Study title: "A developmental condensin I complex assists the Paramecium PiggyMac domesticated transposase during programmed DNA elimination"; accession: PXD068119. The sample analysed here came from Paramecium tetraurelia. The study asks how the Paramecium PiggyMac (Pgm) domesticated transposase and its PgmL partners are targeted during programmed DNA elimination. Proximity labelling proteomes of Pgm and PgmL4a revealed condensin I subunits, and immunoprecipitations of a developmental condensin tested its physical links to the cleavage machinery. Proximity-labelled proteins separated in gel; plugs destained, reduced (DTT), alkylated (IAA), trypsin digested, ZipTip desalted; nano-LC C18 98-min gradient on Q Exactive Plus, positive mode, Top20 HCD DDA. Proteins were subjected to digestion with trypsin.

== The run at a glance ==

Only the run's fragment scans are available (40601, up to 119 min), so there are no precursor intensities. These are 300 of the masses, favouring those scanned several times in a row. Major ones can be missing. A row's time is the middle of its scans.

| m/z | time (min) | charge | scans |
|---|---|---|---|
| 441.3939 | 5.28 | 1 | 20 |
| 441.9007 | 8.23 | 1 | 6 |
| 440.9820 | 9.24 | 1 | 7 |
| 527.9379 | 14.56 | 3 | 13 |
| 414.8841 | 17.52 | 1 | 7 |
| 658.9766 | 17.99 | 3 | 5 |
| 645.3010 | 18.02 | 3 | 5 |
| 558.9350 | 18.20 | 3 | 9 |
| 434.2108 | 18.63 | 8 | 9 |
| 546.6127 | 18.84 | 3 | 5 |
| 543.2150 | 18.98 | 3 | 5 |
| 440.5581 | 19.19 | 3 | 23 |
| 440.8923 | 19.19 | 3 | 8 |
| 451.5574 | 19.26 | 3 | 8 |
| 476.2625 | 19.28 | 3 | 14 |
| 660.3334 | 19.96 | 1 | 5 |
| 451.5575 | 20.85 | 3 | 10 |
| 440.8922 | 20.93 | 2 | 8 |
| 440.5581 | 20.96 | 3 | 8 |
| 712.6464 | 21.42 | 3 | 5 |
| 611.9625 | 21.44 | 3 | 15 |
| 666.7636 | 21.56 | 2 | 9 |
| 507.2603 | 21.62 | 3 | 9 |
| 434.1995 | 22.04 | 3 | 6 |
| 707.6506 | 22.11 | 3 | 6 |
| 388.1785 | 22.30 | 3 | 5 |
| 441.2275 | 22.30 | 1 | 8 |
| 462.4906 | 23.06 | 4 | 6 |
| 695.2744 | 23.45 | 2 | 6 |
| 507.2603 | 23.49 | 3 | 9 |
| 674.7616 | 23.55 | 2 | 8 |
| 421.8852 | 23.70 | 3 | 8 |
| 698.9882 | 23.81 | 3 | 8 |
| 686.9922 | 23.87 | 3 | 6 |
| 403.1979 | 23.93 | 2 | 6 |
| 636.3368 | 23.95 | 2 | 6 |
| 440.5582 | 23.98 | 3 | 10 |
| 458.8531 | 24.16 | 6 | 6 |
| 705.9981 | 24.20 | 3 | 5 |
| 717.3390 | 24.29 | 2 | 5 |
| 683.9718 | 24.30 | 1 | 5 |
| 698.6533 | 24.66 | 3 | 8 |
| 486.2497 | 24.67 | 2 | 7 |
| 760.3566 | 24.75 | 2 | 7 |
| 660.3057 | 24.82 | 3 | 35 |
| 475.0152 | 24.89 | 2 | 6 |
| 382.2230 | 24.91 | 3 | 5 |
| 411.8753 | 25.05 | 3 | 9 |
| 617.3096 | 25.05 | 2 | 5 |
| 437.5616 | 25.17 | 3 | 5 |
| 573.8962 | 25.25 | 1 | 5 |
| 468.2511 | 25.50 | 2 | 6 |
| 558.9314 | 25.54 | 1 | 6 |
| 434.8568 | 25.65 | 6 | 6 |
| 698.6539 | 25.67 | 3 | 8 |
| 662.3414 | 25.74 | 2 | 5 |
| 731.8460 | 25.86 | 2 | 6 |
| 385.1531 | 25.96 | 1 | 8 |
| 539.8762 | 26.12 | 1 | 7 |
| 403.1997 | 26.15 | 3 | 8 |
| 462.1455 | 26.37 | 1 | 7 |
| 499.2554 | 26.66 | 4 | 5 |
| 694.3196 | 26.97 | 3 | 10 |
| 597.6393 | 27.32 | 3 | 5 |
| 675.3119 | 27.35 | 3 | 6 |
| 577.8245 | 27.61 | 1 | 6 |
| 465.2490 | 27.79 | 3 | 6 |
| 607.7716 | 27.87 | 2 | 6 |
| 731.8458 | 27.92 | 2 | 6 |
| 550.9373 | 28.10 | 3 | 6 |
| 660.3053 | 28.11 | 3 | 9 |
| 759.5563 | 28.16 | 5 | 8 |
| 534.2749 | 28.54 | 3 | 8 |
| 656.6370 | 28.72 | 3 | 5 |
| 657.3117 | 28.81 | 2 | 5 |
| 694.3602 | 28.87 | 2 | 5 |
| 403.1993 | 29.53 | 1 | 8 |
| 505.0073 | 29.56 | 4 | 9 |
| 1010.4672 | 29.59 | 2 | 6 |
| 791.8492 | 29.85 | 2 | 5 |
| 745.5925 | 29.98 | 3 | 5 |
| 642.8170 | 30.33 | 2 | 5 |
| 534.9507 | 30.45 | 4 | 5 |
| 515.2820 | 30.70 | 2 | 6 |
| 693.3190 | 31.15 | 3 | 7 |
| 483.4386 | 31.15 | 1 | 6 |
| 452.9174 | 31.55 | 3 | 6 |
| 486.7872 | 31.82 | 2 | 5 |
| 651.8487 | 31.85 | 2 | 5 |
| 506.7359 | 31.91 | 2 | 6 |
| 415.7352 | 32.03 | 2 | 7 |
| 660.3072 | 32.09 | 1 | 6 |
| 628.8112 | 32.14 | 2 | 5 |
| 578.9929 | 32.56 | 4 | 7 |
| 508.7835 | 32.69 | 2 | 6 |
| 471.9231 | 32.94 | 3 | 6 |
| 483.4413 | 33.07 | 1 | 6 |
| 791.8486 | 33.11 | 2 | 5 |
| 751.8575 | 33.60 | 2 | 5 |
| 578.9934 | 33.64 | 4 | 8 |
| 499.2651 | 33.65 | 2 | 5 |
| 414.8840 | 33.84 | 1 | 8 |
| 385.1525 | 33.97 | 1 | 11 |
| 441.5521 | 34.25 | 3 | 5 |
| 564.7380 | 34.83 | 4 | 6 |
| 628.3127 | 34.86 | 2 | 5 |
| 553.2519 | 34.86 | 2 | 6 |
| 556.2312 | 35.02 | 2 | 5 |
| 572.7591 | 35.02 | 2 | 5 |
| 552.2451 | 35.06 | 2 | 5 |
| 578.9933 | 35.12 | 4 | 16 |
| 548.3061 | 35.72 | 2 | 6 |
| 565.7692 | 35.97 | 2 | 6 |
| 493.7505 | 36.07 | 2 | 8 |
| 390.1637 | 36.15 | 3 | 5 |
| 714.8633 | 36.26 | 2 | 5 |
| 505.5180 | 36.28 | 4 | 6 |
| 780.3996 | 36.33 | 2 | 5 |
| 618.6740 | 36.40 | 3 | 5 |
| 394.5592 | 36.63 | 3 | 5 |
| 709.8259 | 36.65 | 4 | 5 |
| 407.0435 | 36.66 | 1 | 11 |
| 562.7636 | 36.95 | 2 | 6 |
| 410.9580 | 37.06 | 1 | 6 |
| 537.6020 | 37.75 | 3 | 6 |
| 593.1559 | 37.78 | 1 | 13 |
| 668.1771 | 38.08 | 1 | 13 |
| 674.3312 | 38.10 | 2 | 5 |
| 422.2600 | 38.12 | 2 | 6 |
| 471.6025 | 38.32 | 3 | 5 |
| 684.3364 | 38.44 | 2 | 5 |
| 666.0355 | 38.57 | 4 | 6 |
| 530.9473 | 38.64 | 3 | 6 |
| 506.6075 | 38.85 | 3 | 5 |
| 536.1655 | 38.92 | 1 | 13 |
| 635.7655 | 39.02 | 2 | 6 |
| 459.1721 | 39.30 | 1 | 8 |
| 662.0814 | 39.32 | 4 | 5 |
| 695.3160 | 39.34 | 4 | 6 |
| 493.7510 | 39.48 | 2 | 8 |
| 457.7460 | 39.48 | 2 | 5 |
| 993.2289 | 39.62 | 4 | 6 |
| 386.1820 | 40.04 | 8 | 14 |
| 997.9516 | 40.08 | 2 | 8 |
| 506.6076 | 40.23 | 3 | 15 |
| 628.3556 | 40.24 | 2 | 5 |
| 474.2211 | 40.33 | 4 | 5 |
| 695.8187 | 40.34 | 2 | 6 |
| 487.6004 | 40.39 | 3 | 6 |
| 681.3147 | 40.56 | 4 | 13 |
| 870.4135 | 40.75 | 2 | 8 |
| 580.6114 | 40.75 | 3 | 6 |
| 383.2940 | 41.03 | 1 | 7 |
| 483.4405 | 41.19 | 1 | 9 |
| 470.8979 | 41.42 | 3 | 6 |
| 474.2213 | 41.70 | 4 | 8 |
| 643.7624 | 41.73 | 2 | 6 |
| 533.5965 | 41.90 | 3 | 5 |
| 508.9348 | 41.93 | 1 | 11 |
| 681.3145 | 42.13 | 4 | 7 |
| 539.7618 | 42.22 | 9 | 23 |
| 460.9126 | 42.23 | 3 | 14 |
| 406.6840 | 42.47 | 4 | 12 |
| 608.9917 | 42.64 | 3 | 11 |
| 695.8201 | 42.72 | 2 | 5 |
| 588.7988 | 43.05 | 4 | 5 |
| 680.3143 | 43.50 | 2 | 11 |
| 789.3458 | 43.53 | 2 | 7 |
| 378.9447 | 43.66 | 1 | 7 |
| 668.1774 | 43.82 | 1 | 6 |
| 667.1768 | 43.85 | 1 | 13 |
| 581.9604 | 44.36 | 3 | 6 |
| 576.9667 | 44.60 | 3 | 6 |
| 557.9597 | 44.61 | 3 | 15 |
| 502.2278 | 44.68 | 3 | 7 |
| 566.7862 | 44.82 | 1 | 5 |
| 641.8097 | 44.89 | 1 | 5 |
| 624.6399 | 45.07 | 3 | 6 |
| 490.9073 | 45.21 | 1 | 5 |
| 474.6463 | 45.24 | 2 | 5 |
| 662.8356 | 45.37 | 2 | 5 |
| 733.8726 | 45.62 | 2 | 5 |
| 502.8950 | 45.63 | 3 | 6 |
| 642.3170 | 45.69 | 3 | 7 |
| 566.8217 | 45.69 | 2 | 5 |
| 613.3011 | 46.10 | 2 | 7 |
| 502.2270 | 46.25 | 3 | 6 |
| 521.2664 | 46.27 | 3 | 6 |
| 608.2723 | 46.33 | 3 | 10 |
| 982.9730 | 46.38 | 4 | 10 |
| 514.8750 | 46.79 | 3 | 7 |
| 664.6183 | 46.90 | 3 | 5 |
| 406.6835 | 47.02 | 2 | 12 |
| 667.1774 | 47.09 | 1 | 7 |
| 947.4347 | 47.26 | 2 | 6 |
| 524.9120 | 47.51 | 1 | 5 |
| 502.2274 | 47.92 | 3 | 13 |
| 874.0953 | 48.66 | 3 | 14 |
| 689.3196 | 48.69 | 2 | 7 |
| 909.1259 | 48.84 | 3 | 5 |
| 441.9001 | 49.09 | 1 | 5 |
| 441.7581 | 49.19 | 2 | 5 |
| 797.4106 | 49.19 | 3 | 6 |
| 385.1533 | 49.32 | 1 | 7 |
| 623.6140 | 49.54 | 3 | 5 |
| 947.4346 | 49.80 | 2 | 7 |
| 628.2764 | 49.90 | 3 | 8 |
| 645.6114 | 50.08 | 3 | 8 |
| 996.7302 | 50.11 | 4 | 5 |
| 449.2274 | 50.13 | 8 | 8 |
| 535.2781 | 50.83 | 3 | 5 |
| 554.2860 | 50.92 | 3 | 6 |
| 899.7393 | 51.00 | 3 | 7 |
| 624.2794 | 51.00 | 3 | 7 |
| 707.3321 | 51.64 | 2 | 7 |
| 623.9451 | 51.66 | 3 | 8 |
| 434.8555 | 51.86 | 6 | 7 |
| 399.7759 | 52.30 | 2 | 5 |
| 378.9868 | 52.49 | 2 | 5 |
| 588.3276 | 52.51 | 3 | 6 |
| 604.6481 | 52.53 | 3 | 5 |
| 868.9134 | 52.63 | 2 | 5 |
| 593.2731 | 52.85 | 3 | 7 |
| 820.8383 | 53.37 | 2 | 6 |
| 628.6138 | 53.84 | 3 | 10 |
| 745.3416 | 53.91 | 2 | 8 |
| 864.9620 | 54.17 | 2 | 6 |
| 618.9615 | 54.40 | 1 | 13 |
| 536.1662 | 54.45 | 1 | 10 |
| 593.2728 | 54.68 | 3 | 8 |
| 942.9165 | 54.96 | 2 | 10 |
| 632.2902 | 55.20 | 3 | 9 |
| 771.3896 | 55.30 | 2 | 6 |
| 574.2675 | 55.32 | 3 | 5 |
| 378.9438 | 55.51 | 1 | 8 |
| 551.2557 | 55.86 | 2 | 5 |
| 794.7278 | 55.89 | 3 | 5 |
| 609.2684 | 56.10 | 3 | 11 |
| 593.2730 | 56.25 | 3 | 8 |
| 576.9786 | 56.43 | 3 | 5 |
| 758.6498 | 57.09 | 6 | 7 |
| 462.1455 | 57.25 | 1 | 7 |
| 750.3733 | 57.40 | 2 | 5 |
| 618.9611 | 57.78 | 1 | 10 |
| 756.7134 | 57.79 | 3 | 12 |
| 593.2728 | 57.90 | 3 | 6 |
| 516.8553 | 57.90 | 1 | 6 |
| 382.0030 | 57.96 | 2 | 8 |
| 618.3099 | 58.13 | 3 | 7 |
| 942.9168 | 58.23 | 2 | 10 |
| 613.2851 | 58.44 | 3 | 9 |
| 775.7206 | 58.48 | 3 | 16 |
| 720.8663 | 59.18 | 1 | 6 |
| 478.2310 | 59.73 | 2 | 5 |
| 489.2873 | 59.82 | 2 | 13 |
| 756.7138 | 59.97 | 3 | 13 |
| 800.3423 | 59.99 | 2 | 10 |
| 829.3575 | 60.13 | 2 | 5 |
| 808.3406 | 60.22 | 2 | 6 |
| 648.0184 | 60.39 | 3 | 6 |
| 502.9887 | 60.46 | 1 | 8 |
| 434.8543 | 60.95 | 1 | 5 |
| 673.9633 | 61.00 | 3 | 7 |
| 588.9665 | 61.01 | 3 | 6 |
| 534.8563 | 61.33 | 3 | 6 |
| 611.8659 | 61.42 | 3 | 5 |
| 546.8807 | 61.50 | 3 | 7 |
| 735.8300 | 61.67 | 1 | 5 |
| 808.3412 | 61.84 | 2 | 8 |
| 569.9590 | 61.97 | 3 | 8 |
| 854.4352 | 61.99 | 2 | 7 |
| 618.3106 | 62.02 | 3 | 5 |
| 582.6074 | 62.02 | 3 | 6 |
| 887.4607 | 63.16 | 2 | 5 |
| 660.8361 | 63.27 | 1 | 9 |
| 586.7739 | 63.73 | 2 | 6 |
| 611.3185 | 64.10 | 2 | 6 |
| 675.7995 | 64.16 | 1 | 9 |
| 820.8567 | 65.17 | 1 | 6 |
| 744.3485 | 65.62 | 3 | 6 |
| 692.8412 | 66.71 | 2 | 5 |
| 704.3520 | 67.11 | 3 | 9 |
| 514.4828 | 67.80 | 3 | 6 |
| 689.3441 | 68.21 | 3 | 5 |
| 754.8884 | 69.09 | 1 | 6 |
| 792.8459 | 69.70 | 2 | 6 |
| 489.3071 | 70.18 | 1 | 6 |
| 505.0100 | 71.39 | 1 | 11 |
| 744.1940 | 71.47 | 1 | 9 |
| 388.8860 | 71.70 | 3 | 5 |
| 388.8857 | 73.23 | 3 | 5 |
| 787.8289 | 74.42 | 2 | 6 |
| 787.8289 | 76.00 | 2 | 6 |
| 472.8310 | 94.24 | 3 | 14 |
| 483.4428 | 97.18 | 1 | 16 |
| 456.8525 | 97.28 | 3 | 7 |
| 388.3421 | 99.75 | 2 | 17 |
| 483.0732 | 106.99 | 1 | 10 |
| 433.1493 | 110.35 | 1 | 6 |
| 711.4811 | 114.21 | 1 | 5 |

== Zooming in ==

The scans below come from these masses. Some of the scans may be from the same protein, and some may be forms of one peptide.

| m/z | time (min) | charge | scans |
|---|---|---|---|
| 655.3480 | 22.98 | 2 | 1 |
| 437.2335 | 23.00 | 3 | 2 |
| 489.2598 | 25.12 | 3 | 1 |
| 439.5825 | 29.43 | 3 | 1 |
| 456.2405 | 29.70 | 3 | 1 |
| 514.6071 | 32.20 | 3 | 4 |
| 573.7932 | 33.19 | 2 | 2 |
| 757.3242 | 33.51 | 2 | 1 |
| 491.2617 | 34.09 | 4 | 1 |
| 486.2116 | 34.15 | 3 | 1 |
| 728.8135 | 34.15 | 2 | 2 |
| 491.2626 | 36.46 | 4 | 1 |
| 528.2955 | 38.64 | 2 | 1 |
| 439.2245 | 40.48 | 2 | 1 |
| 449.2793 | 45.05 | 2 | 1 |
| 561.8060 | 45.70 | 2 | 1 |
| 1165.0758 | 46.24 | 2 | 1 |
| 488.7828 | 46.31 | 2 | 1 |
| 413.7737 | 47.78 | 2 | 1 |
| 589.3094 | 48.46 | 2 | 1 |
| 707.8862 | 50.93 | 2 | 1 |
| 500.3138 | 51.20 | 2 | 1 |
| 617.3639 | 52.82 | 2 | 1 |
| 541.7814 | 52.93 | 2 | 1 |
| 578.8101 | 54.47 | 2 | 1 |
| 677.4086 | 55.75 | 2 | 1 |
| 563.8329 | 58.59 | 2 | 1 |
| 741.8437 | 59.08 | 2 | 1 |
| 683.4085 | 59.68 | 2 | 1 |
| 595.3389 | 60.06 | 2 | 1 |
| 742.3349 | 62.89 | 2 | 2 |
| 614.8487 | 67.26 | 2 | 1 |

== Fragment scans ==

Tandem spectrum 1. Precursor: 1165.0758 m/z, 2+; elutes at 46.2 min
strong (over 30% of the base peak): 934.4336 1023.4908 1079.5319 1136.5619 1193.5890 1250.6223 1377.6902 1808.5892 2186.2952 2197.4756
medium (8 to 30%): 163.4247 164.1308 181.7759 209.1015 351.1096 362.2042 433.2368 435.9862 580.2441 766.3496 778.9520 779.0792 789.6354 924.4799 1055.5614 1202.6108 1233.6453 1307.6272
Identified fragments: y4+ at 362.2042, y5+ at 433.2368, y11+ at 1079.5319, y12+ at 1193.5890, y14+ at 1377.6902, b2+ at 209.1015, b7+ at 766.3496, b10+ at 1023.4908, b11+ at 1136.5619, b12+ at 1250.6223, b9-H2O+ at 934.4336
Putative peptide: AHDSQINSVAINPSGEYIATGGK
P(correct): 90%
Other possibilities: none in contention
Source protein: Chromosome undetermined scaffold_48, whole genome shotgun sequence (GSPATT00016207001, Q6PRD4)

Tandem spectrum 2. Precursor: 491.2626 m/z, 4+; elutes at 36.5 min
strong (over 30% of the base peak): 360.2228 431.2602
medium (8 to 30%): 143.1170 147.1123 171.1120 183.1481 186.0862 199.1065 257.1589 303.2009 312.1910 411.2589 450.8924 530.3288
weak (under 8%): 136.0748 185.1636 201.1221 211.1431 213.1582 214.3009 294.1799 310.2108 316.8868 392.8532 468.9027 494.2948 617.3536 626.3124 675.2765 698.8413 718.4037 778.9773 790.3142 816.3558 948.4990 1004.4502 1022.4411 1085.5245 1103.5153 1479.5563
Identified fragments: y1+ at 147.1123, y3+ at 303.2009, y4+ at 360.2228, y5+ at 431.2602, y6+ at 530.3288, y7+ at 617.3536, y8+ at 718.4037, y10+ at 948.4990, b2+ at 199.1065, b3+ at 312.1910, b4+ at 411.2589, y6-NH3++ at 257.1589, b3-H2O+ at 294.1799, b5-H2O+ at 494.2948, a2+ at 171.1120, internal PI-CO at 183.1481, internal IV-CO at 185.1636, internal AGG at 186.0862, internal VT at 201.1221, internal PI at 211.1431, internal IV at 213.1582, internal PIV at 310.2108
Putative peptide: TPIVTLDHHTETSVAGGVK
P(correct): 99%
Other possibilities: none in contention
Source protein: Chromosome undetermined scaffold_48, whole genome shotgun sequence (GSPATT00016207001, Q6PRD4)

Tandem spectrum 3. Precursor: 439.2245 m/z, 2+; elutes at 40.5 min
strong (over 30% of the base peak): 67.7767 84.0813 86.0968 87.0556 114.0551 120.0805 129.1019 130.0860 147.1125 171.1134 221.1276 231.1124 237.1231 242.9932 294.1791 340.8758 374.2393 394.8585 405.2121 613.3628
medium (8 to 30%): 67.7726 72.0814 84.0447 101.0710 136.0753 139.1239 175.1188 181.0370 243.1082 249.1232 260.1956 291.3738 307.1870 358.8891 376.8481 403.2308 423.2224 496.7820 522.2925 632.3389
Identified fragments: y1+ at 147.1125, y2+ at 294.1791, y3+ at 423.2224, y4+ at 522.2925, b1+ at 114.0551, y1-H2O+ at 129.1019, y1-NH3+ at 130.0860, y3-H2O+ at 405.2121, y5-H2O+ at 632.3389, imm. V at 72.0814, imm. E-H2O at 84.0447, imm. K-NH3 at 84.0813, imm. N at 87.0556, imm. Q at 101.0710, imm. F at 120.0805
Putative peptide: [Acetyl]-ANQVEFK
P(correct): 99%
Other possibilities: none in contention
Source protein: Chromosome undetermined scaffold_48, whole genome shotgun sequence (GSPATT00016207001, Q6PRD4)

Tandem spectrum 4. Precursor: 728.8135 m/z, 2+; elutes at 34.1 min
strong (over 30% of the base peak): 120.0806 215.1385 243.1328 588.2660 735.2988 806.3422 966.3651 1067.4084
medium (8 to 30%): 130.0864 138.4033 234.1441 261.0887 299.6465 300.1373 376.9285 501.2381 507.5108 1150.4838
Identified fragments: y4+ at 501.2381, y5+ at 588.2660, y6+ at 735.2988, y7+ at 806.3422, y8+ at 966.3651, y9+ at 1067.4084, b2+ at 243.1328, y10-CH4SO+ at 1150.4838, a2+ at 215.1385, imm. F at 120.0806
Putative peptide: EIFTC[Carbamidomethyl]AM[Oxidation]SPDNR
P(correct): 99%
Other possibilities: none in contention
Source protein: Chromosome undetermined scaffold_48, whole genome shotgun sequence (GSPATT00016207001, Q6PRD4)

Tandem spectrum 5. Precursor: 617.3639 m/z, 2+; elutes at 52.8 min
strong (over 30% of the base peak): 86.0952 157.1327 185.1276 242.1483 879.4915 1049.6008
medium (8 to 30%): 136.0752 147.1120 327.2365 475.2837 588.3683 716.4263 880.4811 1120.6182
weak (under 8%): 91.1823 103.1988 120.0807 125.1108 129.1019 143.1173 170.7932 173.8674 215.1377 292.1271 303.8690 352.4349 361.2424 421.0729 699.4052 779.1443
Identified fragments: y1+ at 147.1120, y3+ at 361.2424, y4+ at 475.2837, y5+ at 588.3683, y6+ at 716.4263, y7+ at 879.4915, y9+ at 1049.6008, b2+ at 185.1276, b3+ at 242.1483, y1-H2O+ at 129.1019, y6-NH3+ at 699.4052, a2+ at 157.1327, internal TI at 215.1377, internal YQ at 292.1271, imm. L/I at 86.0952, imm. Y at 136.0752
Putative peptide: IAGLYQINTIK
P(correct): 99%
Other possibilities: none in contention
Source protein: DNA/RNA-binding protein Alba-like domain-containing protein (GSPATT00036631001, A0CAN3)

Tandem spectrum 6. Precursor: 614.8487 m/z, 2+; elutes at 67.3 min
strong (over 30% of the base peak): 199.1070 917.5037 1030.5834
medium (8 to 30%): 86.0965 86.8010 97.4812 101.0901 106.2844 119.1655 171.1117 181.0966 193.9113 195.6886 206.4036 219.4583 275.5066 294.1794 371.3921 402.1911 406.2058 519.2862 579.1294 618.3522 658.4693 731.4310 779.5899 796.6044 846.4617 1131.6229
Identified fragments: y4+ at 406.2058, y5+ at 519.2862, y6+ at 618.3522, y7+ at 731.4310, y8+ at 846.4617, y9+ at 917.5037, y10+ at 1030.5834, y11+ at 1131.6229, b2+ at 199.1070, b2-H2O+ at 181.0966, b3-H2O+ at 294.1794, a2+ at 171.1117, imm. L/I at 86.0965
Putative peptide: PTLADLVISGSR
P(correct): 99%
Other possibilities: none in contention
Source protein: Chromosome undetermined scaffold_48, whole genome shotgun sequence (GSPATT00016207001, Q6PRD4)

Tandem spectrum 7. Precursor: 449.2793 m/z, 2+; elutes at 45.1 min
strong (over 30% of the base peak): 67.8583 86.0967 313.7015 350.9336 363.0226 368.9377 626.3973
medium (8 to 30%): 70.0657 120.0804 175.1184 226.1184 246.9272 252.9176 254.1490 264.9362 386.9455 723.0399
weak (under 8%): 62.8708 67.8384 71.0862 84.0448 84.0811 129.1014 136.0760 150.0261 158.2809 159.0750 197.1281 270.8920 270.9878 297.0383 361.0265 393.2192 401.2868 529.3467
Identified fragments: y1+ at 175.1184, y3+ at 401.2868, y4+ at 529.3467, y5+ at 626.3973, y5++ at 313.7015, b2+ at 159.0750, b3-H2O+ at 254.1490, internal PQ at 226.1184, imm. P at 70.0657, imm. Q-NH3 at 84.0448, imm. L/I at 86.0967
Putative peptide: ASLPQIIR
P(correct): 99%
Other possibilities: none in contention
Source protein: Dynamin-related protein, putative (DRPA1, Q3SEK6)

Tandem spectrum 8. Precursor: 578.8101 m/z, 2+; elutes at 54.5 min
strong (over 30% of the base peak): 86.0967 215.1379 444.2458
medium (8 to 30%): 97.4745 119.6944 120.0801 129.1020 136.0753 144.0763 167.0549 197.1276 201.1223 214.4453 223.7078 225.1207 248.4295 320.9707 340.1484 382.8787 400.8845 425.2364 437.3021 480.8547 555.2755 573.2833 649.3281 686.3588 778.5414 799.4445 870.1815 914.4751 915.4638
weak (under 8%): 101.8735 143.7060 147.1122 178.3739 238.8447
Identified fragments: y1+ at 147.1122, y4+ at 444.2458, y5+ at 573.2833, y6+ at 686.3588, y7+ at 799.4445, y8+ at 914.4751, y1-H2O+ at 129.1020, y2-NH3+ at 201.1223, y5-H2O+ at 555.2755, b2-H2O+ at 225.1207, b3-H2O+ at 340.1484, a2+ at 215.1379, imm. L/I at 86.0967
Putative peptide: ELDLLEPEAK
P(correct): 99%
Other possibilities: none in contention
Source protein: Chromosome undetermined scaffold_106, whole genome shotgun sequence (GSPATT00026924001, A0BGJ6)

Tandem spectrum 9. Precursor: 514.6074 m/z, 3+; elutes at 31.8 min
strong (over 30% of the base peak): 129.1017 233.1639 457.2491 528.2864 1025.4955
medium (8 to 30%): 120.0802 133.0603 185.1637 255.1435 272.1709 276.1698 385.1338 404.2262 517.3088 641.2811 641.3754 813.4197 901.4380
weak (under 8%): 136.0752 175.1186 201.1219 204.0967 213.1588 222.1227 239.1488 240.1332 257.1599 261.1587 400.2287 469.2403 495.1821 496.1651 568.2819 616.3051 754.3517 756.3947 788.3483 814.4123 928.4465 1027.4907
Identified fragments: y1+ at 175.1186, y2+ at 272.1709, y3+ at 400.2287, y4+ at 457.2491, y5+ at 528.2864, y6+ at 641.3754, y7+ at 756.3947, y8+ at 813.4197, y9+ at 928.4465, y10+ at 1025.4955, b2+ at 261.1587, b4+ at 517.3088, b8+ at 901.4380, y2-NH3+ at 255.1435, y11-H2O++ at 568.2819, a2+ at 233.1639, internal KQ at 257.1599, internal FK at 276.1698, internal PDGD at 385.1338, internal FKQ at 404.2262, internal KQPD at 469.2403, imm. F at 120.0802
Putative peptide: LFKQPDGDLAGQPR
P(correct): 99%
Other possibilities: none in contention
Source protein: Chromosome undetermined scaffold_48, whole genome shotgun sequence (GSPATT00016207001, Q6PRD4)

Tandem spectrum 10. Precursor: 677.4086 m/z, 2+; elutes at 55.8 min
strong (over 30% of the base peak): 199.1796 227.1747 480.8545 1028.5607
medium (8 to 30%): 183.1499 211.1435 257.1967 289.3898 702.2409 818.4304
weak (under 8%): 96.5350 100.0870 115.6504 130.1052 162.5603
Identified fragments: y7+ at 818.4304, y9+ at 1028.5607, b2+ at 227.1747, a2+ at 199.1796, internal PL-CO at 183.1499, internal PL at 211.1435
Putative peptide: LLVPLSTQIQNK
P(correct): 90%
Other possibilities: none in contention
Source protein: Signal recognition particle subunit SRP68 (GSPATT00023673001, A0E5C9)

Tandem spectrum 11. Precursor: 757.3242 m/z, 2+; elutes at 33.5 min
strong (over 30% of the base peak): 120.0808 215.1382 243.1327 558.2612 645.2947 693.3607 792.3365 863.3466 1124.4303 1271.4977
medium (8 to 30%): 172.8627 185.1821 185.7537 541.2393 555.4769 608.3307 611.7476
Identified fragments: y4+ at 558.2612, y5+ at 645.2947, y6+ at 792.3365, y9+ at 1124.4303, y10+ at 1271.4977, b2+ at 243.1327, y4-NH3+ at 541.2393, a2+ at 215.1382, imm. F at 120.0808
Putative peptide: EIFTC[Carbamidomethyl]AM[Oxidation]SPD[Carbamidomethyl]NR
P(correct): 35%
Other possibilities: something unlisted (confidence 65%)
Source protein: Chromosome undetermined scaffold_48, whole genome shotgun sequence (GSPATT00016207001, Q6PRD4), if the peptide is right

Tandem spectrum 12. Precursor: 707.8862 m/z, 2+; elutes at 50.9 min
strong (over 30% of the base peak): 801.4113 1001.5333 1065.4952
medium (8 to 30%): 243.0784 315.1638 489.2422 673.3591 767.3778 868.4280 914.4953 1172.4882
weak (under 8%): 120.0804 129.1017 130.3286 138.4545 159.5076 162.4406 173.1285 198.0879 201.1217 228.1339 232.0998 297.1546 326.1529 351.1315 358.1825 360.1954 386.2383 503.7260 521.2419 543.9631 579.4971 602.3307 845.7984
Identified fragments: y3+ at 360.1954, y4+ at 489.2422, y5+ at 602.3307, y6+ at 673.3591, y7+ at 801.4113, y8+ at 914.4953, y9+ at 1001.5333, b2+ at 201.1217, b3+ at 315.1638, b3-H2O+ at 297.1546, a2+ at 173.1285
Putative peptide: ISNVSLQALEGQR
P(correct): 99%
Other possibilities: none in contention
Source protein: Uncharacterized protein (GSPATT00021821001, A0E036)

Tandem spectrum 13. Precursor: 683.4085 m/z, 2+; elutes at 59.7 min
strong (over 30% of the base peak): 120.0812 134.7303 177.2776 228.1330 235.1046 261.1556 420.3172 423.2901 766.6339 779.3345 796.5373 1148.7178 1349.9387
Identified fragments: y2+ at 261.1556, y7+ at 796.5373, b2+ at 228.1330
Putative peptide: INENVPIVLINK
P(correct): 80%
Other possibilities: something unlisted (confidence 20%)
Source protein: Deacetylase sirtuin-type domain-containing protein (GSPATT00034557001, A0C2R2), if the peptide is right

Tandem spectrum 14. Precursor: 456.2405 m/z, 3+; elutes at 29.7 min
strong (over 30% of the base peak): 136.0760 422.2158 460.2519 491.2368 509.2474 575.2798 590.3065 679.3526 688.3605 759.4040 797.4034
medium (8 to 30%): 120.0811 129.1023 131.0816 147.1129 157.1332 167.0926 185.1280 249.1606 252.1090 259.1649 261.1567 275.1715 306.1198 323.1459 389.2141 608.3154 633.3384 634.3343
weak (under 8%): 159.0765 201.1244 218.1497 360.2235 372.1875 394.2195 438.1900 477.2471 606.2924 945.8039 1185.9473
Identified fragments: y1+ at 147.1129, y2+ at 218.1497, y3+ at 275.1715, y4+ at 389.2141, y5+ at 460.2519, y6+ at 575.2798, y7+ at 688.3605, y8+ at 759.4040, b2+ at 252.1090, b3+ at 323.1459, b4+ at 422.2158, b5+ at 509.2474, b6+ at 608.3154, b7+ at 679.3526, y1-H2O+ at 129.1023, y2-NH3+ at 201.1244, y4-NH3+ at 372.1875, b5-H2O+ at 491.2368, b6-H2O+ at 590.3065, a1+ at 167.0926, a4+ at 394.2195, internal AL-CO at 157.1332, internal AL at 185.1280
Putative peptide: H[Carbamidomethyl]GAVSVALDANGAK
P(correct): 50%
Other possibilities: [Carbamidomethyl]-HGAVSVALDANGAK (confidence 20%); something unlisted (confidence 30%)
These differ only in where the modification sits.
Source protein: Chromosome undetermined scaffold_48, whole genome shotgun sequence (GSPATT00016207001, Q6PRD4), if the peptide is right

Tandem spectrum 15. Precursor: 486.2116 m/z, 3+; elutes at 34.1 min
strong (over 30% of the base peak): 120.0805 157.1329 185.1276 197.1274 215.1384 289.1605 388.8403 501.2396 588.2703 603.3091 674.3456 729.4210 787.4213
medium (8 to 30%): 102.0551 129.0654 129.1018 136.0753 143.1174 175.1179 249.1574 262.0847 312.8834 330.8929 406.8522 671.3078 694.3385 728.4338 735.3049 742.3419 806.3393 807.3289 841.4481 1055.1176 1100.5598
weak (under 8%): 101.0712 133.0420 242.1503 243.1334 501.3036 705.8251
The same neutral mass as scan 4, in a different charge state and at about the same time. Recurring here: scan 4's b2+, y4+, y5+, y6+ and y7+.
Identified fragments: y1+ at 175.1179, y2+ at 289.1605, y4+ at 501.2396, y5+ at 588.2703, y6+ at 735.3049, y7+ at 806.3393, b2+ at 243.1334, y6-CH4SO+ at 671.3078, y7-CH4SO+ at 742.3419, a1+ at 102.0551, a2+ at 215.1384, imm. F at 120.0805, imm. C(cam) at 133.0420
Putative peptide: EIFTC[Carbamidomethyl]AM[Oxidation]SPDNR
P(correct): 99%
Other possibilities: none in contention
Source protein: Chromosome undetermined scaffold_48, whole genome shotgun sequence (GSPATT00016207001, Q6PRD4)

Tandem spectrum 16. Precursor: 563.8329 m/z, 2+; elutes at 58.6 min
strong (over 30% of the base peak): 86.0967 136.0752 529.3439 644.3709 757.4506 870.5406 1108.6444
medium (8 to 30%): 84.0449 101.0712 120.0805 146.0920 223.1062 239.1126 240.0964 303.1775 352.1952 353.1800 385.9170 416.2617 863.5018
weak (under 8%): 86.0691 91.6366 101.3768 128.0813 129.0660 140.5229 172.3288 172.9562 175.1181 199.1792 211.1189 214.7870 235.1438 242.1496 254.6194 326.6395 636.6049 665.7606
Identified fragments: y1+ at 175.1181, y2+ at 303.1775, y3+ at 416.2617, y4+ at 529.3439, y5+ at 644.3709, y6+ at 757.4506, y7+ at 870.5406, b2-H2O+ at 239.1126, b2-NH3+ at 240.0964, b3-H2O+ at 352.1952, b3-NH3+ at 353.1800, a1+ at 101.0712, internal QL at 242.1496, imm. Q-NH3 at 84.0449, imm. L/I at 86.0967
Putative peptide: QQLIDLIQR
P(correct): 99%
Other possibilities: none in contention
Source protein: Uncharacterized protein (GSPATT00024034001, A0E7N9)

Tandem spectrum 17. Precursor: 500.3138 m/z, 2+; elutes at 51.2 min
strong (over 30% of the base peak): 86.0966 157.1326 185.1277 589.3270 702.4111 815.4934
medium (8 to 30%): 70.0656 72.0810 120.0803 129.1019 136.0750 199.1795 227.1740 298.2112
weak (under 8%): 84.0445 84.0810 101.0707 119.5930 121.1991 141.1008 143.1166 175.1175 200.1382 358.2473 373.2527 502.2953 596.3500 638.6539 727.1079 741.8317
Identified fragments: y1+ at 175.1175, y3+ at 373.2527, y4+ at 502.2953, y5+ at 589.3270, y6+ at 702.4111, y7+ at 815.4934, b2+ at 185.1277, b3+ at 298.2112, a2+ at 157.1326, internal II-CO at 199.1795, internal II at 227.1740, imm. V at 72.0810, imm. E-H2O at 84.0445, imm. L/I at 86.0966
Putative peptide: AIIISEVVR
P(correct): 99%
Other possibilities: none in contention
Source protein: DNA/RNA-binding protein Alba-like domain-containing protein (GSPATT00036631001, A0CAN3)

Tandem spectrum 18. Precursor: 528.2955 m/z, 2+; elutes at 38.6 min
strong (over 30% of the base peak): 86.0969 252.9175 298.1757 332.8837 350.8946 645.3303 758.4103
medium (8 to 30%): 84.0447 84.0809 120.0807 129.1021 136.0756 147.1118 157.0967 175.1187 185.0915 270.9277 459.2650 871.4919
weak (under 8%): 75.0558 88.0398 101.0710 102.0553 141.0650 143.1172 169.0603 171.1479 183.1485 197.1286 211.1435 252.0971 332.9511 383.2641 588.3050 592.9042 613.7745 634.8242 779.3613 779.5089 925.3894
Identified fragments: y1+ at 175.1187, y4+ at 459.2650, y5+ at 588.3050, y6+ at 645.3303, y7+ at 758.4103, y8+ at 871.4919, b2+ at 185.0915, b3+ at 298.1757, a2+ at 157.0967, internal PL-CO at 183.1485, internal PL at 211.1435, imm. E-H2O at 84.0447, imm. L/I at 86.0969, imm. E at 102.0553
Putative peptide: SPLLGEGNLR
P(correct): 99%
Other possibilities: none in contention
Source protein: Phosphofructokinase domain-containing protein (GSPATT00038694001, A0CLV2)

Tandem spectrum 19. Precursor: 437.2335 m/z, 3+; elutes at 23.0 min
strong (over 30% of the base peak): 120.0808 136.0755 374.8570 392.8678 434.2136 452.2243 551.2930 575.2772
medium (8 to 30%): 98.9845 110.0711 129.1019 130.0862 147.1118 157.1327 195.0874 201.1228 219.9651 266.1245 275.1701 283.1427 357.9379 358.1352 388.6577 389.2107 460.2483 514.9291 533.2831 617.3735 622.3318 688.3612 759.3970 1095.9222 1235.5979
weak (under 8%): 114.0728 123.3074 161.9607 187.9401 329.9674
Identified fragments: y1+ at 147.1118, y3+ at 275.1701, y4+ at 389.2107, y5+ at 460.2483, y6+ at 575.2772, y7+ at 688.3612, y8+ at 759.3970, b2+ at 195.0874, b3+ at 266.1245, b5+ at 452.2243, b6+ at 551.2930, b7+ at 622.3318, y1-H2O+ at 129.1019, y1-NH3+ at 130.0862, y2-NH3+ at 201.1228, b5-H2O+ at 434.2136, b6-H2O+ at 533.2831, internal DANG at 358.1352, imm. H at 110.0711
Putative peptide: HGAVSVALDANGAK
P(correct): 99%
Other possibilities: none in contention
Source protein: Chromosome undetermined scaffold_48, whole genome shotgun sequence (GSPATT00016207001, Q6PRD4)

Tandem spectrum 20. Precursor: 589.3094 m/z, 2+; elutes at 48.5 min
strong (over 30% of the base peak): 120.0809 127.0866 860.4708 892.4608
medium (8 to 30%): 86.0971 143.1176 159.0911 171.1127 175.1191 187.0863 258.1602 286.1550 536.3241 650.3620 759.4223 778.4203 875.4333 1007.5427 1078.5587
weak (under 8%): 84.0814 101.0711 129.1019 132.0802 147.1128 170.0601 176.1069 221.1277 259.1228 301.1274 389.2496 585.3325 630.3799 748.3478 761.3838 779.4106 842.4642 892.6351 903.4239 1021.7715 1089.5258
Identified fragments: y1+ at 175.1191, y3+ at 389.2496, y4+ at 536.3241, y5+ at 650.3620, y6+ at 778.4203, y7+ at 892.4608, b2+ at 286.1550, y7-NH3+ at 875.4333, a2+ at 258.1602, internal WN at 301.1274, imm. L/I at 86.0971, imm. Q at 101.0711, imm. F at 120.0809, imm. W at 159.0911
Putative peptide: VWNQNFTIR
P(correct): 99%
Other possibilities: none in contention
Source protein: Chromosome undetermined scaffold_48, whole genome shotgun sequence (GSPATT00016207001, Q6PRD4)

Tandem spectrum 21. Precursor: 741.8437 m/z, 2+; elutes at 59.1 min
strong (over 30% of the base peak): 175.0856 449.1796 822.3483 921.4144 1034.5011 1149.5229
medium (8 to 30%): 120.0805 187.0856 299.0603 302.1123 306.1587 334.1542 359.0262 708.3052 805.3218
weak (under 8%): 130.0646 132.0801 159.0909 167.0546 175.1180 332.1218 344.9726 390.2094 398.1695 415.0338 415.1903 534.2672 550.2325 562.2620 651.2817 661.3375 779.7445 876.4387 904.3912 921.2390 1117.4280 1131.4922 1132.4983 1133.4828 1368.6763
Identified fragments: y1+ at 175.1180, y3+ at 390.2094, y4+ at 550.2325, y5+ at 651.2817, y6+ at 708.3052, y7+ at 822.3483, y8+ at 921.4144, y9+ at 1034.5011, y10+ at 1149.5229, b2+ at 334.1542, b3+ at 449.1796, b4+ at 562.2620, b5+ at 661.3375, y7-NH3+ at 805.3218, y8-NH3+ at 904.3912, y10-NH3+ at 1132.4983, a2+ at 306.1587, a4+ at 534.2672, internal WD at 302.1123, imm. F at 120.0805, imm. W at 159.0909
Putative peptide: FWDLVNGTC[Carbamidomethyl]TNR
P(correct): 99%
Other possibilities: none in contention
Source protein: Chromosome undetermined scaffold_48, whole genome shotgun sequence (GSPATT00016207001, Q6PRD4)

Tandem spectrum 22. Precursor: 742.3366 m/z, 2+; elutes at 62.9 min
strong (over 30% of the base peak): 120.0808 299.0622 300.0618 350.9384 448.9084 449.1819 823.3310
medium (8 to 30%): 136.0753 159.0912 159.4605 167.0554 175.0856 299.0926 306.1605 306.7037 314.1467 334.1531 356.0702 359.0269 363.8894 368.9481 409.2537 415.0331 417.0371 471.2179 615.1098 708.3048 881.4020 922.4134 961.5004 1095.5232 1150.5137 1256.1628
Relative to scan 21, the neutral mass is about 0.99 Da heavier. Recurring here: scan 21's b2+, b3+ and y6+. Shifted by that mass: scan 21's y7+ to 823.3310, y8+ to 922.4134, y10+ to 1150.5137.
Identified fragments: y6+ at 708.3048, y7+ at 823.3310, y8+ at 922.4134, y10+ at 1150.5137, b2+ at 334.1531, b3+ at 449.1819, a2+ at 306.1605, imm. F at 120.0808, imm. W at 159.0912
Putative peptide: FWDLVN[Deamidated]GTC[Carbamidomethyl]TNR
P(correct): 85%
Other possibilities: something unlisted (confidence 15%)
Source protein: Chromosome undetermined scaffold_48, whole genome shotgun sequence (GSPATT00016207001, Q6PRD4)

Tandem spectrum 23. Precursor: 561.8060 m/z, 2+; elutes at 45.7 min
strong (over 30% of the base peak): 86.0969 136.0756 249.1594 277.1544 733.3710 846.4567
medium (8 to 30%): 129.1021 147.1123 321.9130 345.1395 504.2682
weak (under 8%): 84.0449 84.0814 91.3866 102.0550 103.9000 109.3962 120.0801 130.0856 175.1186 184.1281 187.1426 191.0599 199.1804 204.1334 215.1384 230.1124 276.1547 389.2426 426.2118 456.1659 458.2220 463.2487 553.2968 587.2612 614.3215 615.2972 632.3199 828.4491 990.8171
Identified fragments: y1+ at 147.1123, y2+ at 276.1547, y3+ at 389.2426, y4+ at 504.2682, y5+ at 632.3199, y6+ at 733.3710, y7+ at 846.4567, b2+ at 277.1544, y1-H2O+ at 129.1021, y1-NH3+ at 130.0856, y5-NH3+ at 615.2972, y7-H2O+ at 828.4491, a2+ at 249.1594, p-NH3++ at 553.2968, internal IT-CO at 187.1426, internal IT at 215.1384, internal TQ at 230.1124, internal TQD at 345.1395, internal ITQD at 458.2220, imm. E-H2O at 84.0449, imm. K-NH3 at 84.0814, imm. L/I at 86.0969, imm. E at 102.0550, imm. Y at 136.0756
Putative peptide: YLITQDLEK
P(correct): 99%
Other possibilities: none in contention
Source protein: Uncharacterized protein (GSPATT00010315001, A0CTG4)

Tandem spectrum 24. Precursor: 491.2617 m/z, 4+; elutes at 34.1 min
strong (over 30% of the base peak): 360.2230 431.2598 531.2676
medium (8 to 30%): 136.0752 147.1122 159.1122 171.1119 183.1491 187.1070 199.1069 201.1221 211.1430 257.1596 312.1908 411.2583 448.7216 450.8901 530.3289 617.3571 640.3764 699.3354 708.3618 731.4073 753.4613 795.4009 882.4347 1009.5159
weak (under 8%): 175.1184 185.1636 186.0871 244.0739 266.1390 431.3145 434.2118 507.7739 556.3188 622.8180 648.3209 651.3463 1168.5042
The same precursor as scan 2, but 2 min earlier. The peaks in common include that scan's b2+, b3+, b4+, y1+, y4+, y5+, y6+ and y7+.
Identified fragments: y1+ at 147.1122, y4+ at 360.2230, y5+ at 431.2598, y6+ at 530.3289, y7+ at 617.3571, b2+ at 199.1069, b3+ at 312.1908, b4+ at 411.2583, b9++ at 507.7739, b11++ at 622.8180, a2+ at 171.1119, internal SV-CO at 159.1122, internal PI-CO at 183.1491, internal AGG at 186.0871, internal SV at 187.1070, internal VT at 201.1221, internal PI at 211.1430
Putative peptide: TPIVTLDHHTETSVAGGVK
P(correct): 99%
Other possibilities: none in contention
Source protein: Chromosome undetermined scaffold_48, whole genome shotgun sequence (GSPATT00016207001, Q6PRD4)

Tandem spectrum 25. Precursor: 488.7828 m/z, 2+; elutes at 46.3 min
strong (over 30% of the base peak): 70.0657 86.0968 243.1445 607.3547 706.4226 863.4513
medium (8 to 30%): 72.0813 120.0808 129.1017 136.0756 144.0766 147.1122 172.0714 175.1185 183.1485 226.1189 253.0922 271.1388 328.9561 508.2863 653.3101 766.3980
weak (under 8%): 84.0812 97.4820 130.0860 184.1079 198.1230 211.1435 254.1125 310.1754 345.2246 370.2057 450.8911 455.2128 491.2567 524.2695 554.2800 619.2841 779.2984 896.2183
Identified fragments: y1+ at 175.1185, y3+ at 345.2246, y4+ at 508.2863, y5+ at 607.3547, y6+ at 706.4226, b1+ at 172.0714, b2+ at 271.1388, b3+ at 370.2057, y4-NH3+ at 491.2567, b2-NH3+ at 254.1125, a1+ at 144.0766, a2+ at 243.1445, imm. V at 72.0813, imm. L/I at 86.0968, imm. Y at 136.0756
Putative peptide: [Carbamidomethyl]-NVVVYGLR
P(correct): 85%
Other possibilities: something unlisted (confidence 15%)
Source protein: 40S ribosomal protein S24 (GSPATT00032798001, A0BWM9)

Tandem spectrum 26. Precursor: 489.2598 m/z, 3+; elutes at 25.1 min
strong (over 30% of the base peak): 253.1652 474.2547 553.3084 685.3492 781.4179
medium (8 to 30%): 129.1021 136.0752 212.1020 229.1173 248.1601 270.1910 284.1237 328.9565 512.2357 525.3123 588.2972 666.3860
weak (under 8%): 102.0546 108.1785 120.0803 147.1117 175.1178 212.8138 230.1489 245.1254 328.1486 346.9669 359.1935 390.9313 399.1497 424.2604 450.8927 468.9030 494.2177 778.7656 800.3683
Identified fragments: y1+ at 147.1117, y2+ at 248.1601, y4+ at 474.2547, y5+ at 588.2972, y6+ at 685.3492, y7+ at 800.3683, b2+ at 270.1910, b4+ at 424.2604, b5+ at 553.3084, b6+ at 666.3860, b7+ at 781.4179, y1-H2O+ at 129.1021, y2-H2O+ at 230.1489, y3-H2O+ at 359.1935, y4-NH3++ at 229.1173, b2-NH3+ at 253.1652, b3-H2O++ at 175.1178, a5+ at 525.3123, internal PN at 212.1020, internal PGE at 284.1237, internal PET at 328.1486, internal PGEID at 512.2357, imm. E at 102.0546
Putative peptide: LRPGEIDPNPETK
P(correct): 99%
Other possibilities: none in contention
Source protein: Uncharacterized protein (GSPATT00021821001, A0E036)

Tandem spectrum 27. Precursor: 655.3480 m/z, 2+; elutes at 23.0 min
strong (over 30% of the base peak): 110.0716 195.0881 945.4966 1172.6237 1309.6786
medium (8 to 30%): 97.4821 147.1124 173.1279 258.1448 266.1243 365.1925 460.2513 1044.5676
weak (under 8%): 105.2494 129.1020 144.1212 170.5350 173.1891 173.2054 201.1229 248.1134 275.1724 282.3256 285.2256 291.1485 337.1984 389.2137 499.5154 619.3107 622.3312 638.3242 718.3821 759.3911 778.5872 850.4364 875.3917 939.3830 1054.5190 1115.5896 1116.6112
The same neutral mass as scan 19, at another charge and at about the same time. Shared peaks include scan 19's b2+, b3+, b7+, y1+, y3+, y4+, y5+ and y8+.
Identified fragments: y1+ at 147.1124, y3+ at 275.1724, y4+ at 389.2137, y5+ at 460.2513, y8+ at 759.3911, y10+ at 945.4966, y11+ at 1044.5676, y13+ at 1172.6237, b2+ at 195.0881, b3+ at 266.1243, b4+ at 365.1925, b7+ at 622.3312, b9+ at 850.4364, y1-H2O+ at 129.1020, y2-NH3+ at 201.1229, y3-NH3+ at 258.1448, b3-H2O+ at 248.1134, a4+ at 337.1984, p+ at 1309.6786, imm. H at 110.0716
Putative peptide: HGAVSVALDANGAK
P(correct): 99%
Other possibilities: none in contention
Source protein: Chromosome undetermined scaffold_48, whole genome shotgun sequence (GSPATT00016207001, Q6PRD4)

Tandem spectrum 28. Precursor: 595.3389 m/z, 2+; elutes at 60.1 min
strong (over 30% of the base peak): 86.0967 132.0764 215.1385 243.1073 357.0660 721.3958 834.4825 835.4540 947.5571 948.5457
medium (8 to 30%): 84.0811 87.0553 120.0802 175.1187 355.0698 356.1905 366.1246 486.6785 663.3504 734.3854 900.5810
Identified fragments: y1+ at 175.1187, y6+ at 721.3958, y7+ at 834.4825, y8+ at 947.5571, b2+ at 243.1073, b3+ at 356.1905, a1+ at 87.0553, imm. L/I at 86.0967, imm. F at 120.0802
Putative peptide: NQLLSAQLFR
P(correct): 90%
Other possibilities: none in contention
Source protein: FCP1 homology domain-containing protein (GSPATT00037637001, A0CEI2)

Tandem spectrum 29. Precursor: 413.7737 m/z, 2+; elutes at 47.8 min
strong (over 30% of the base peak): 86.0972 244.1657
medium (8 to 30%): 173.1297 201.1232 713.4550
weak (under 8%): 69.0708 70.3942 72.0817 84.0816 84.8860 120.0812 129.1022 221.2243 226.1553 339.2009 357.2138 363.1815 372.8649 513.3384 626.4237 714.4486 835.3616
Identified fragments: y2+ at 244.1657, y5+ at 513.3384, y6+ at 626.4237, y7+ at 713.4550, b2+ at 201.1232, y1-H2O+ at 129.1022, y2-H2O+ at 226.1553, a2+ at 173.1297, internal SIVG at 357.2138, imm. V at 72.0817, imm. K-NH3 at 84.0816, imm. L/I at 86.0972
Putative peptide: ISIVGIPK
P(correct): 99%
Other possibilities: none in contention
Source protein: Phosphofructokinase domain-containing protein (GSPATT00038694001, A0CLV2)

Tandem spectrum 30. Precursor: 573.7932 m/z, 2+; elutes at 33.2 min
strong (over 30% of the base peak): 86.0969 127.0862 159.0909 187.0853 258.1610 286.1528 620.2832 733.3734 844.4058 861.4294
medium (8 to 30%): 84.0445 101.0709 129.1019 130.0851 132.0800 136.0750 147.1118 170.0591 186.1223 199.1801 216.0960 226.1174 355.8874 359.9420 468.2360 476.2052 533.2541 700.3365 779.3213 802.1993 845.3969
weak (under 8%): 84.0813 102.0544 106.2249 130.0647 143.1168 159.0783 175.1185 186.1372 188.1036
Identified fragments: y1+ at 147.1118, y4+ at 533.2541, y5+ at 620.2832, y6+ at 733.3734, y7+ at 861.4294, b2+ at 286.1528, y1-H2O+ at 129.1019, y1-NH3+ at 130.0851, y7-NH3+ at 844.4058, a2+ at 258.1610, internal SQ-CO at 188.1036, internal SQ at 216.0960, imm. E-H2O at 84.0445, imm. K-NH3 at 84.0813, imm. L/I at 86.0969, imm. Q at 101.0709, imm. E at 102.0544, imm. W at 159.0909
Putative peptide: VWQISQEEK
P(correct): 98%
Other possibilities: none in contention
Source protein: Chromosome undetermined scaffold_48, whole genome shotgun sequence (GSPATT00016207001, Q6PRD4)

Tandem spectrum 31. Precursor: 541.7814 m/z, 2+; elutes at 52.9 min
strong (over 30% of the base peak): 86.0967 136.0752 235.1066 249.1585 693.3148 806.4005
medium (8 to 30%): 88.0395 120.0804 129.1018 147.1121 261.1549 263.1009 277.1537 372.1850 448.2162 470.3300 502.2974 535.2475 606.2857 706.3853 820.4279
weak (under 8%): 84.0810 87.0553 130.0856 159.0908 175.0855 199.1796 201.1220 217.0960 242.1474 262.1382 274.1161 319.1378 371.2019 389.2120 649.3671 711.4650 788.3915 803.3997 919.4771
Identified fragments: y1+ at 147.1121, y2+ at 262.1382, y3+ at 448.2162, y4+ at 535.2475, y5+ at 606.2857, y6+ at 693.3148, y7+ at 806.4005, y8+ at 919.4771, b2+ at 277.1537, y1-H2O+ at 129.1018, y1-NH3+ at 130.0856, y7-H2O+ at 788.3915, b7-H2O+ at 803.3997, a2+ at 249.1585, internal LS at 201.1220, internal SW at 274.1161, imm. K-NH3 at 84.0810, imm. L/I at 86.0967, imm. D at 88.0395, imm. Y at 136.0752, imm. W at 159.0908
Putative peptide: YLLSASWDK
P(correct): 99%
Other possibilities: none in contention
Source protein: Chromosome undetermined scaffold_48, whole genome shotgun sequence (GSPATT00016207001, Q6PRD4)
Probably co-isolated: DFNGFLQNK, 2+, precursor 541.77. Ions: y2+ at 261.1549, b2+ at 263.1009, y3+ at 389.2120, y4+ at 502.2974, y5+ at 649.3671, y6+ at 706.3853, y7+ at 820.4279

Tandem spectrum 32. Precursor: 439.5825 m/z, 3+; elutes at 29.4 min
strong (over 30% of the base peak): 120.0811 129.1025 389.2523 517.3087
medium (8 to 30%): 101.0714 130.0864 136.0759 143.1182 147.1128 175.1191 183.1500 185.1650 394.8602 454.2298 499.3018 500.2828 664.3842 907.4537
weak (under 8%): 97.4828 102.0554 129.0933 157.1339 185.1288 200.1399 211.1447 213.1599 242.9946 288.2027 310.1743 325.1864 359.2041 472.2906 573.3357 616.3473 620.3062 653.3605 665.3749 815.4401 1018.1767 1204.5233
Identified fragments: y1+ at 175.1191, y2+ at 288.2027, y3+ at 389.2523, y4+ at 517.3087, y5+ at 664.3842, y7+ at 907.4537, y7++ at 454.2298, b2+ at 200.1399, b6+ at 653.3605, y4-H2O+ at 499.3018, y4-NH3+ at 500.2828, internal PI-CO at 183.1500, internal PI at 211.1447, internal PIN at 325.1864, imm. Q at 101.0714, imm. E at 102.0554, imm. F at 120.0811
Putative peptide: AKPINEFQTIR
P(correct): 99%
Other possibilities: none in contention
Source protein: PiggyBac transposable element-derived protein domain-containing protein (GSPATT00004877001, A0BIY7)

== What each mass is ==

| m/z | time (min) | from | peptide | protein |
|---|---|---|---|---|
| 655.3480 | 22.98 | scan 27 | HGAVSVALDANGAK | Chromosome undetermined scaffold_48, whole genome shotgun sequence (Q6PRD4) |
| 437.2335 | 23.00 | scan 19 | HGAVSVALDANGAK | Chromosome undetermined scaffold_48, whole genome shotgun sequence (Q6PRD4) |
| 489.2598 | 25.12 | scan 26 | LRPGEIDPNPETK | Uncharacterized protein (A0E036) |
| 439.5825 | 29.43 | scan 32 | AKPINEFQTIR | PiggyBac transposable element-derived protein domain-containing protein (A0BIY7) |
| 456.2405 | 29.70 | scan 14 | H[Carbamidomethyl]GAVSVALDANGAK (uncertain) | Chromosome undetermined scaffold_48, whole genome shotgun sequence (Q6PRD4), if the peptide is right |
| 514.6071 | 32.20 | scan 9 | LFKQPDGDLAGQPR | Chromosome undetermined scaffold_48, whole genome shotgun sequence (Q6PRD4) |
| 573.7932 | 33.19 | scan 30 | VWQISQEEK | Chromosome undetermined scaffold_48, whole genome shotgun sequence (Q6PRD4) |
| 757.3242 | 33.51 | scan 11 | EIFTC[Carbamidomethyl]AM[Oxidation]SPD[Carbamidomethyl]NR (only a guess) | Chromosome undetermined scaffold_48, whole genome shotgun sequence (Q6PRD4), if the peptide is right |
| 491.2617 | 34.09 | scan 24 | TPIVTLDHHTETSVAGGVK | Chromosome undetermined scaffold_48, whole genome shotgun sequence (Q6PRD4) |
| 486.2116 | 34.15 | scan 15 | EIFTC[Carbamidomethyl]AM[Oxidation]SPDNR | Chromosome undetermined scaffold_48, whole genome shotgun sequence (Q6PRD4) |
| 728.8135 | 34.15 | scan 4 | EIFTC[Carbamidomethyl]AM[Oxidation]SPDNR | Chromosome undetermined scaffold_48, whole genome shotgun sequence (Q6PRD4) |
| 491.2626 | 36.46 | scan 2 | TPIVTLDHHTETSVAGGVK | Chromosome undetermined scaffold_48, whole genome shotgun sequence (Q6PRD4) |
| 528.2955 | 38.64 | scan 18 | SPLLGEGNLR | Phosphofructokinase domain-containing protein (A0CLV2) |
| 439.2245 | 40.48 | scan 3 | [Acetyl]-ANQVEFK | Chromosome undetermined scaffold_48, whole genome shotgun sequence (Q6PRD4) |
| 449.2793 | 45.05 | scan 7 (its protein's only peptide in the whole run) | ASLPQIIR | DRPA1 (rests on one peptide) |
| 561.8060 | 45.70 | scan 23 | YLITQDLEK | Uncharacterized protein (A0CTG4) |
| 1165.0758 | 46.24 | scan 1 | AHDSQINSVAINPSGEYIATGGK | Chromosome undetermined scaffold_48, whole genome shotgun sequence (Q6PRD4) |
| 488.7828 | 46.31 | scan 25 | [Carbamidomethyl]-NVVVYGLR | 40S ribosomal protein S24 (A0BWM9) |
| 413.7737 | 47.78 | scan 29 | ISIVGIPK | Phosphofructokinase domain-containing protein (A0CLV2) |
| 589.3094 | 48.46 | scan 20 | VWNQNFTIR | Chromosome undetermined scaffold_48, whole genome shotgun sequence (Q6PRD4) |
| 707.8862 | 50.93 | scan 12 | ISNVSLQALEGQR | Uncharacterized protein (A0E036) |
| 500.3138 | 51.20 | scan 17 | AIIISEVVR | DNA/RNA-binding protein Alba-like domain-containing protein (A0CAN3) |
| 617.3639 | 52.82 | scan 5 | IAGLYQINTIK | DNA/RNA-binding protein Alba-like domain-containing protein (A0CAN3) |
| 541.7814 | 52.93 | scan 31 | YLLSASWDK | Chromosome undetermined scaffold_48, whole genome shotgun sequence (Q6PRD4) |
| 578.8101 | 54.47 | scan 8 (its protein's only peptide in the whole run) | ELDLLEPEAK | Chromosome undetermined scaffold_106, whole genome shotgun sequence (A0BGJ6) (rests on one peptide) |
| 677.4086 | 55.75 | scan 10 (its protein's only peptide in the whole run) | LLVPLSTQIQNK | Signal recognition particle subunit SRP68 (A0E5C9) (rests on one peptide) |
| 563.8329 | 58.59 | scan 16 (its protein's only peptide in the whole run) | QQLIDLIQR | Uncharacterized protein (A0E7N9) (rests on one peptide) |
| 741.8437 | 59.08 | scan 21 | FWDLVNGTC[Carbamidomethyl]TNR | Chromosome undetermined scaffold_48, whole genome shotgun sequence (Q6PRD4) |
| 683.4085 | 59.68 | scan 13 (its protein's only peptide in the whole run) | INENVPIVLINK (uncertain) | Deacetylase sirtuin-type domain-containing protein (A0C2R2), if the peptide is right (rests on one peptide) |
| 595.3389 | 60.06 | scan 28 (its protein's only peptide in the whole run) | NQLLSAQLFR | FCP1 homology domain-containing protein (A0CEI2) (rests on one peptide) |
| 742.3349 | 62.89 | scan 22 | FWDLVN[Deamidated]GTC[Carbamidomethyl]TNR | Chromosome undetermined scaffold_48, whole genome shotgun sequence (Q6PRD4) |
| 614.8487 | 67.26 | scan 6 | PTLADLVISGSR | Chromosome undetermined scaffold_48, whole genome shotgun sequence (Q6PRD4) |

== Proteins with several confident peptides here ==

- Scans 1, 2, 3, 4, 6, 9, 15, 19, 20, 21, 22, 24, 27, 30 and 31: 11 peptides of Chromosome undetermined scaffold_48, whole genome shotgun sequence (GSPATT00016207001, Q6PRD4). These scans cover residues 2-8, 29-40, 49-62, 83-91, 95-106, 113-124, 184-192, 197-219, 266-274, 279-297 and 302-315 of its 334 residues. Scans 11 and 14 may belong here too.
- Scans 5 and 17: 2 peptides of DNA/RNA-binding protein Alba-like domain-containing protein (GSPATT00036631001, A0CAN3). These scans cover residues 68-76 and 79-89 of its 309 residues.
- Scans 12 and 26: 2 peptides of Uncharacterized protein (GSPATT00021821001, A0E036). These scans cover residues 143-155 and 268-280 of its 755 residues.
- Scans 18 and 29: 2 peptides of Phosphofructokinase domain-containing protein (GSPATT00038694001, A0CLV2). These scans cover residues 96-105 and 270-277 of its 528 residues.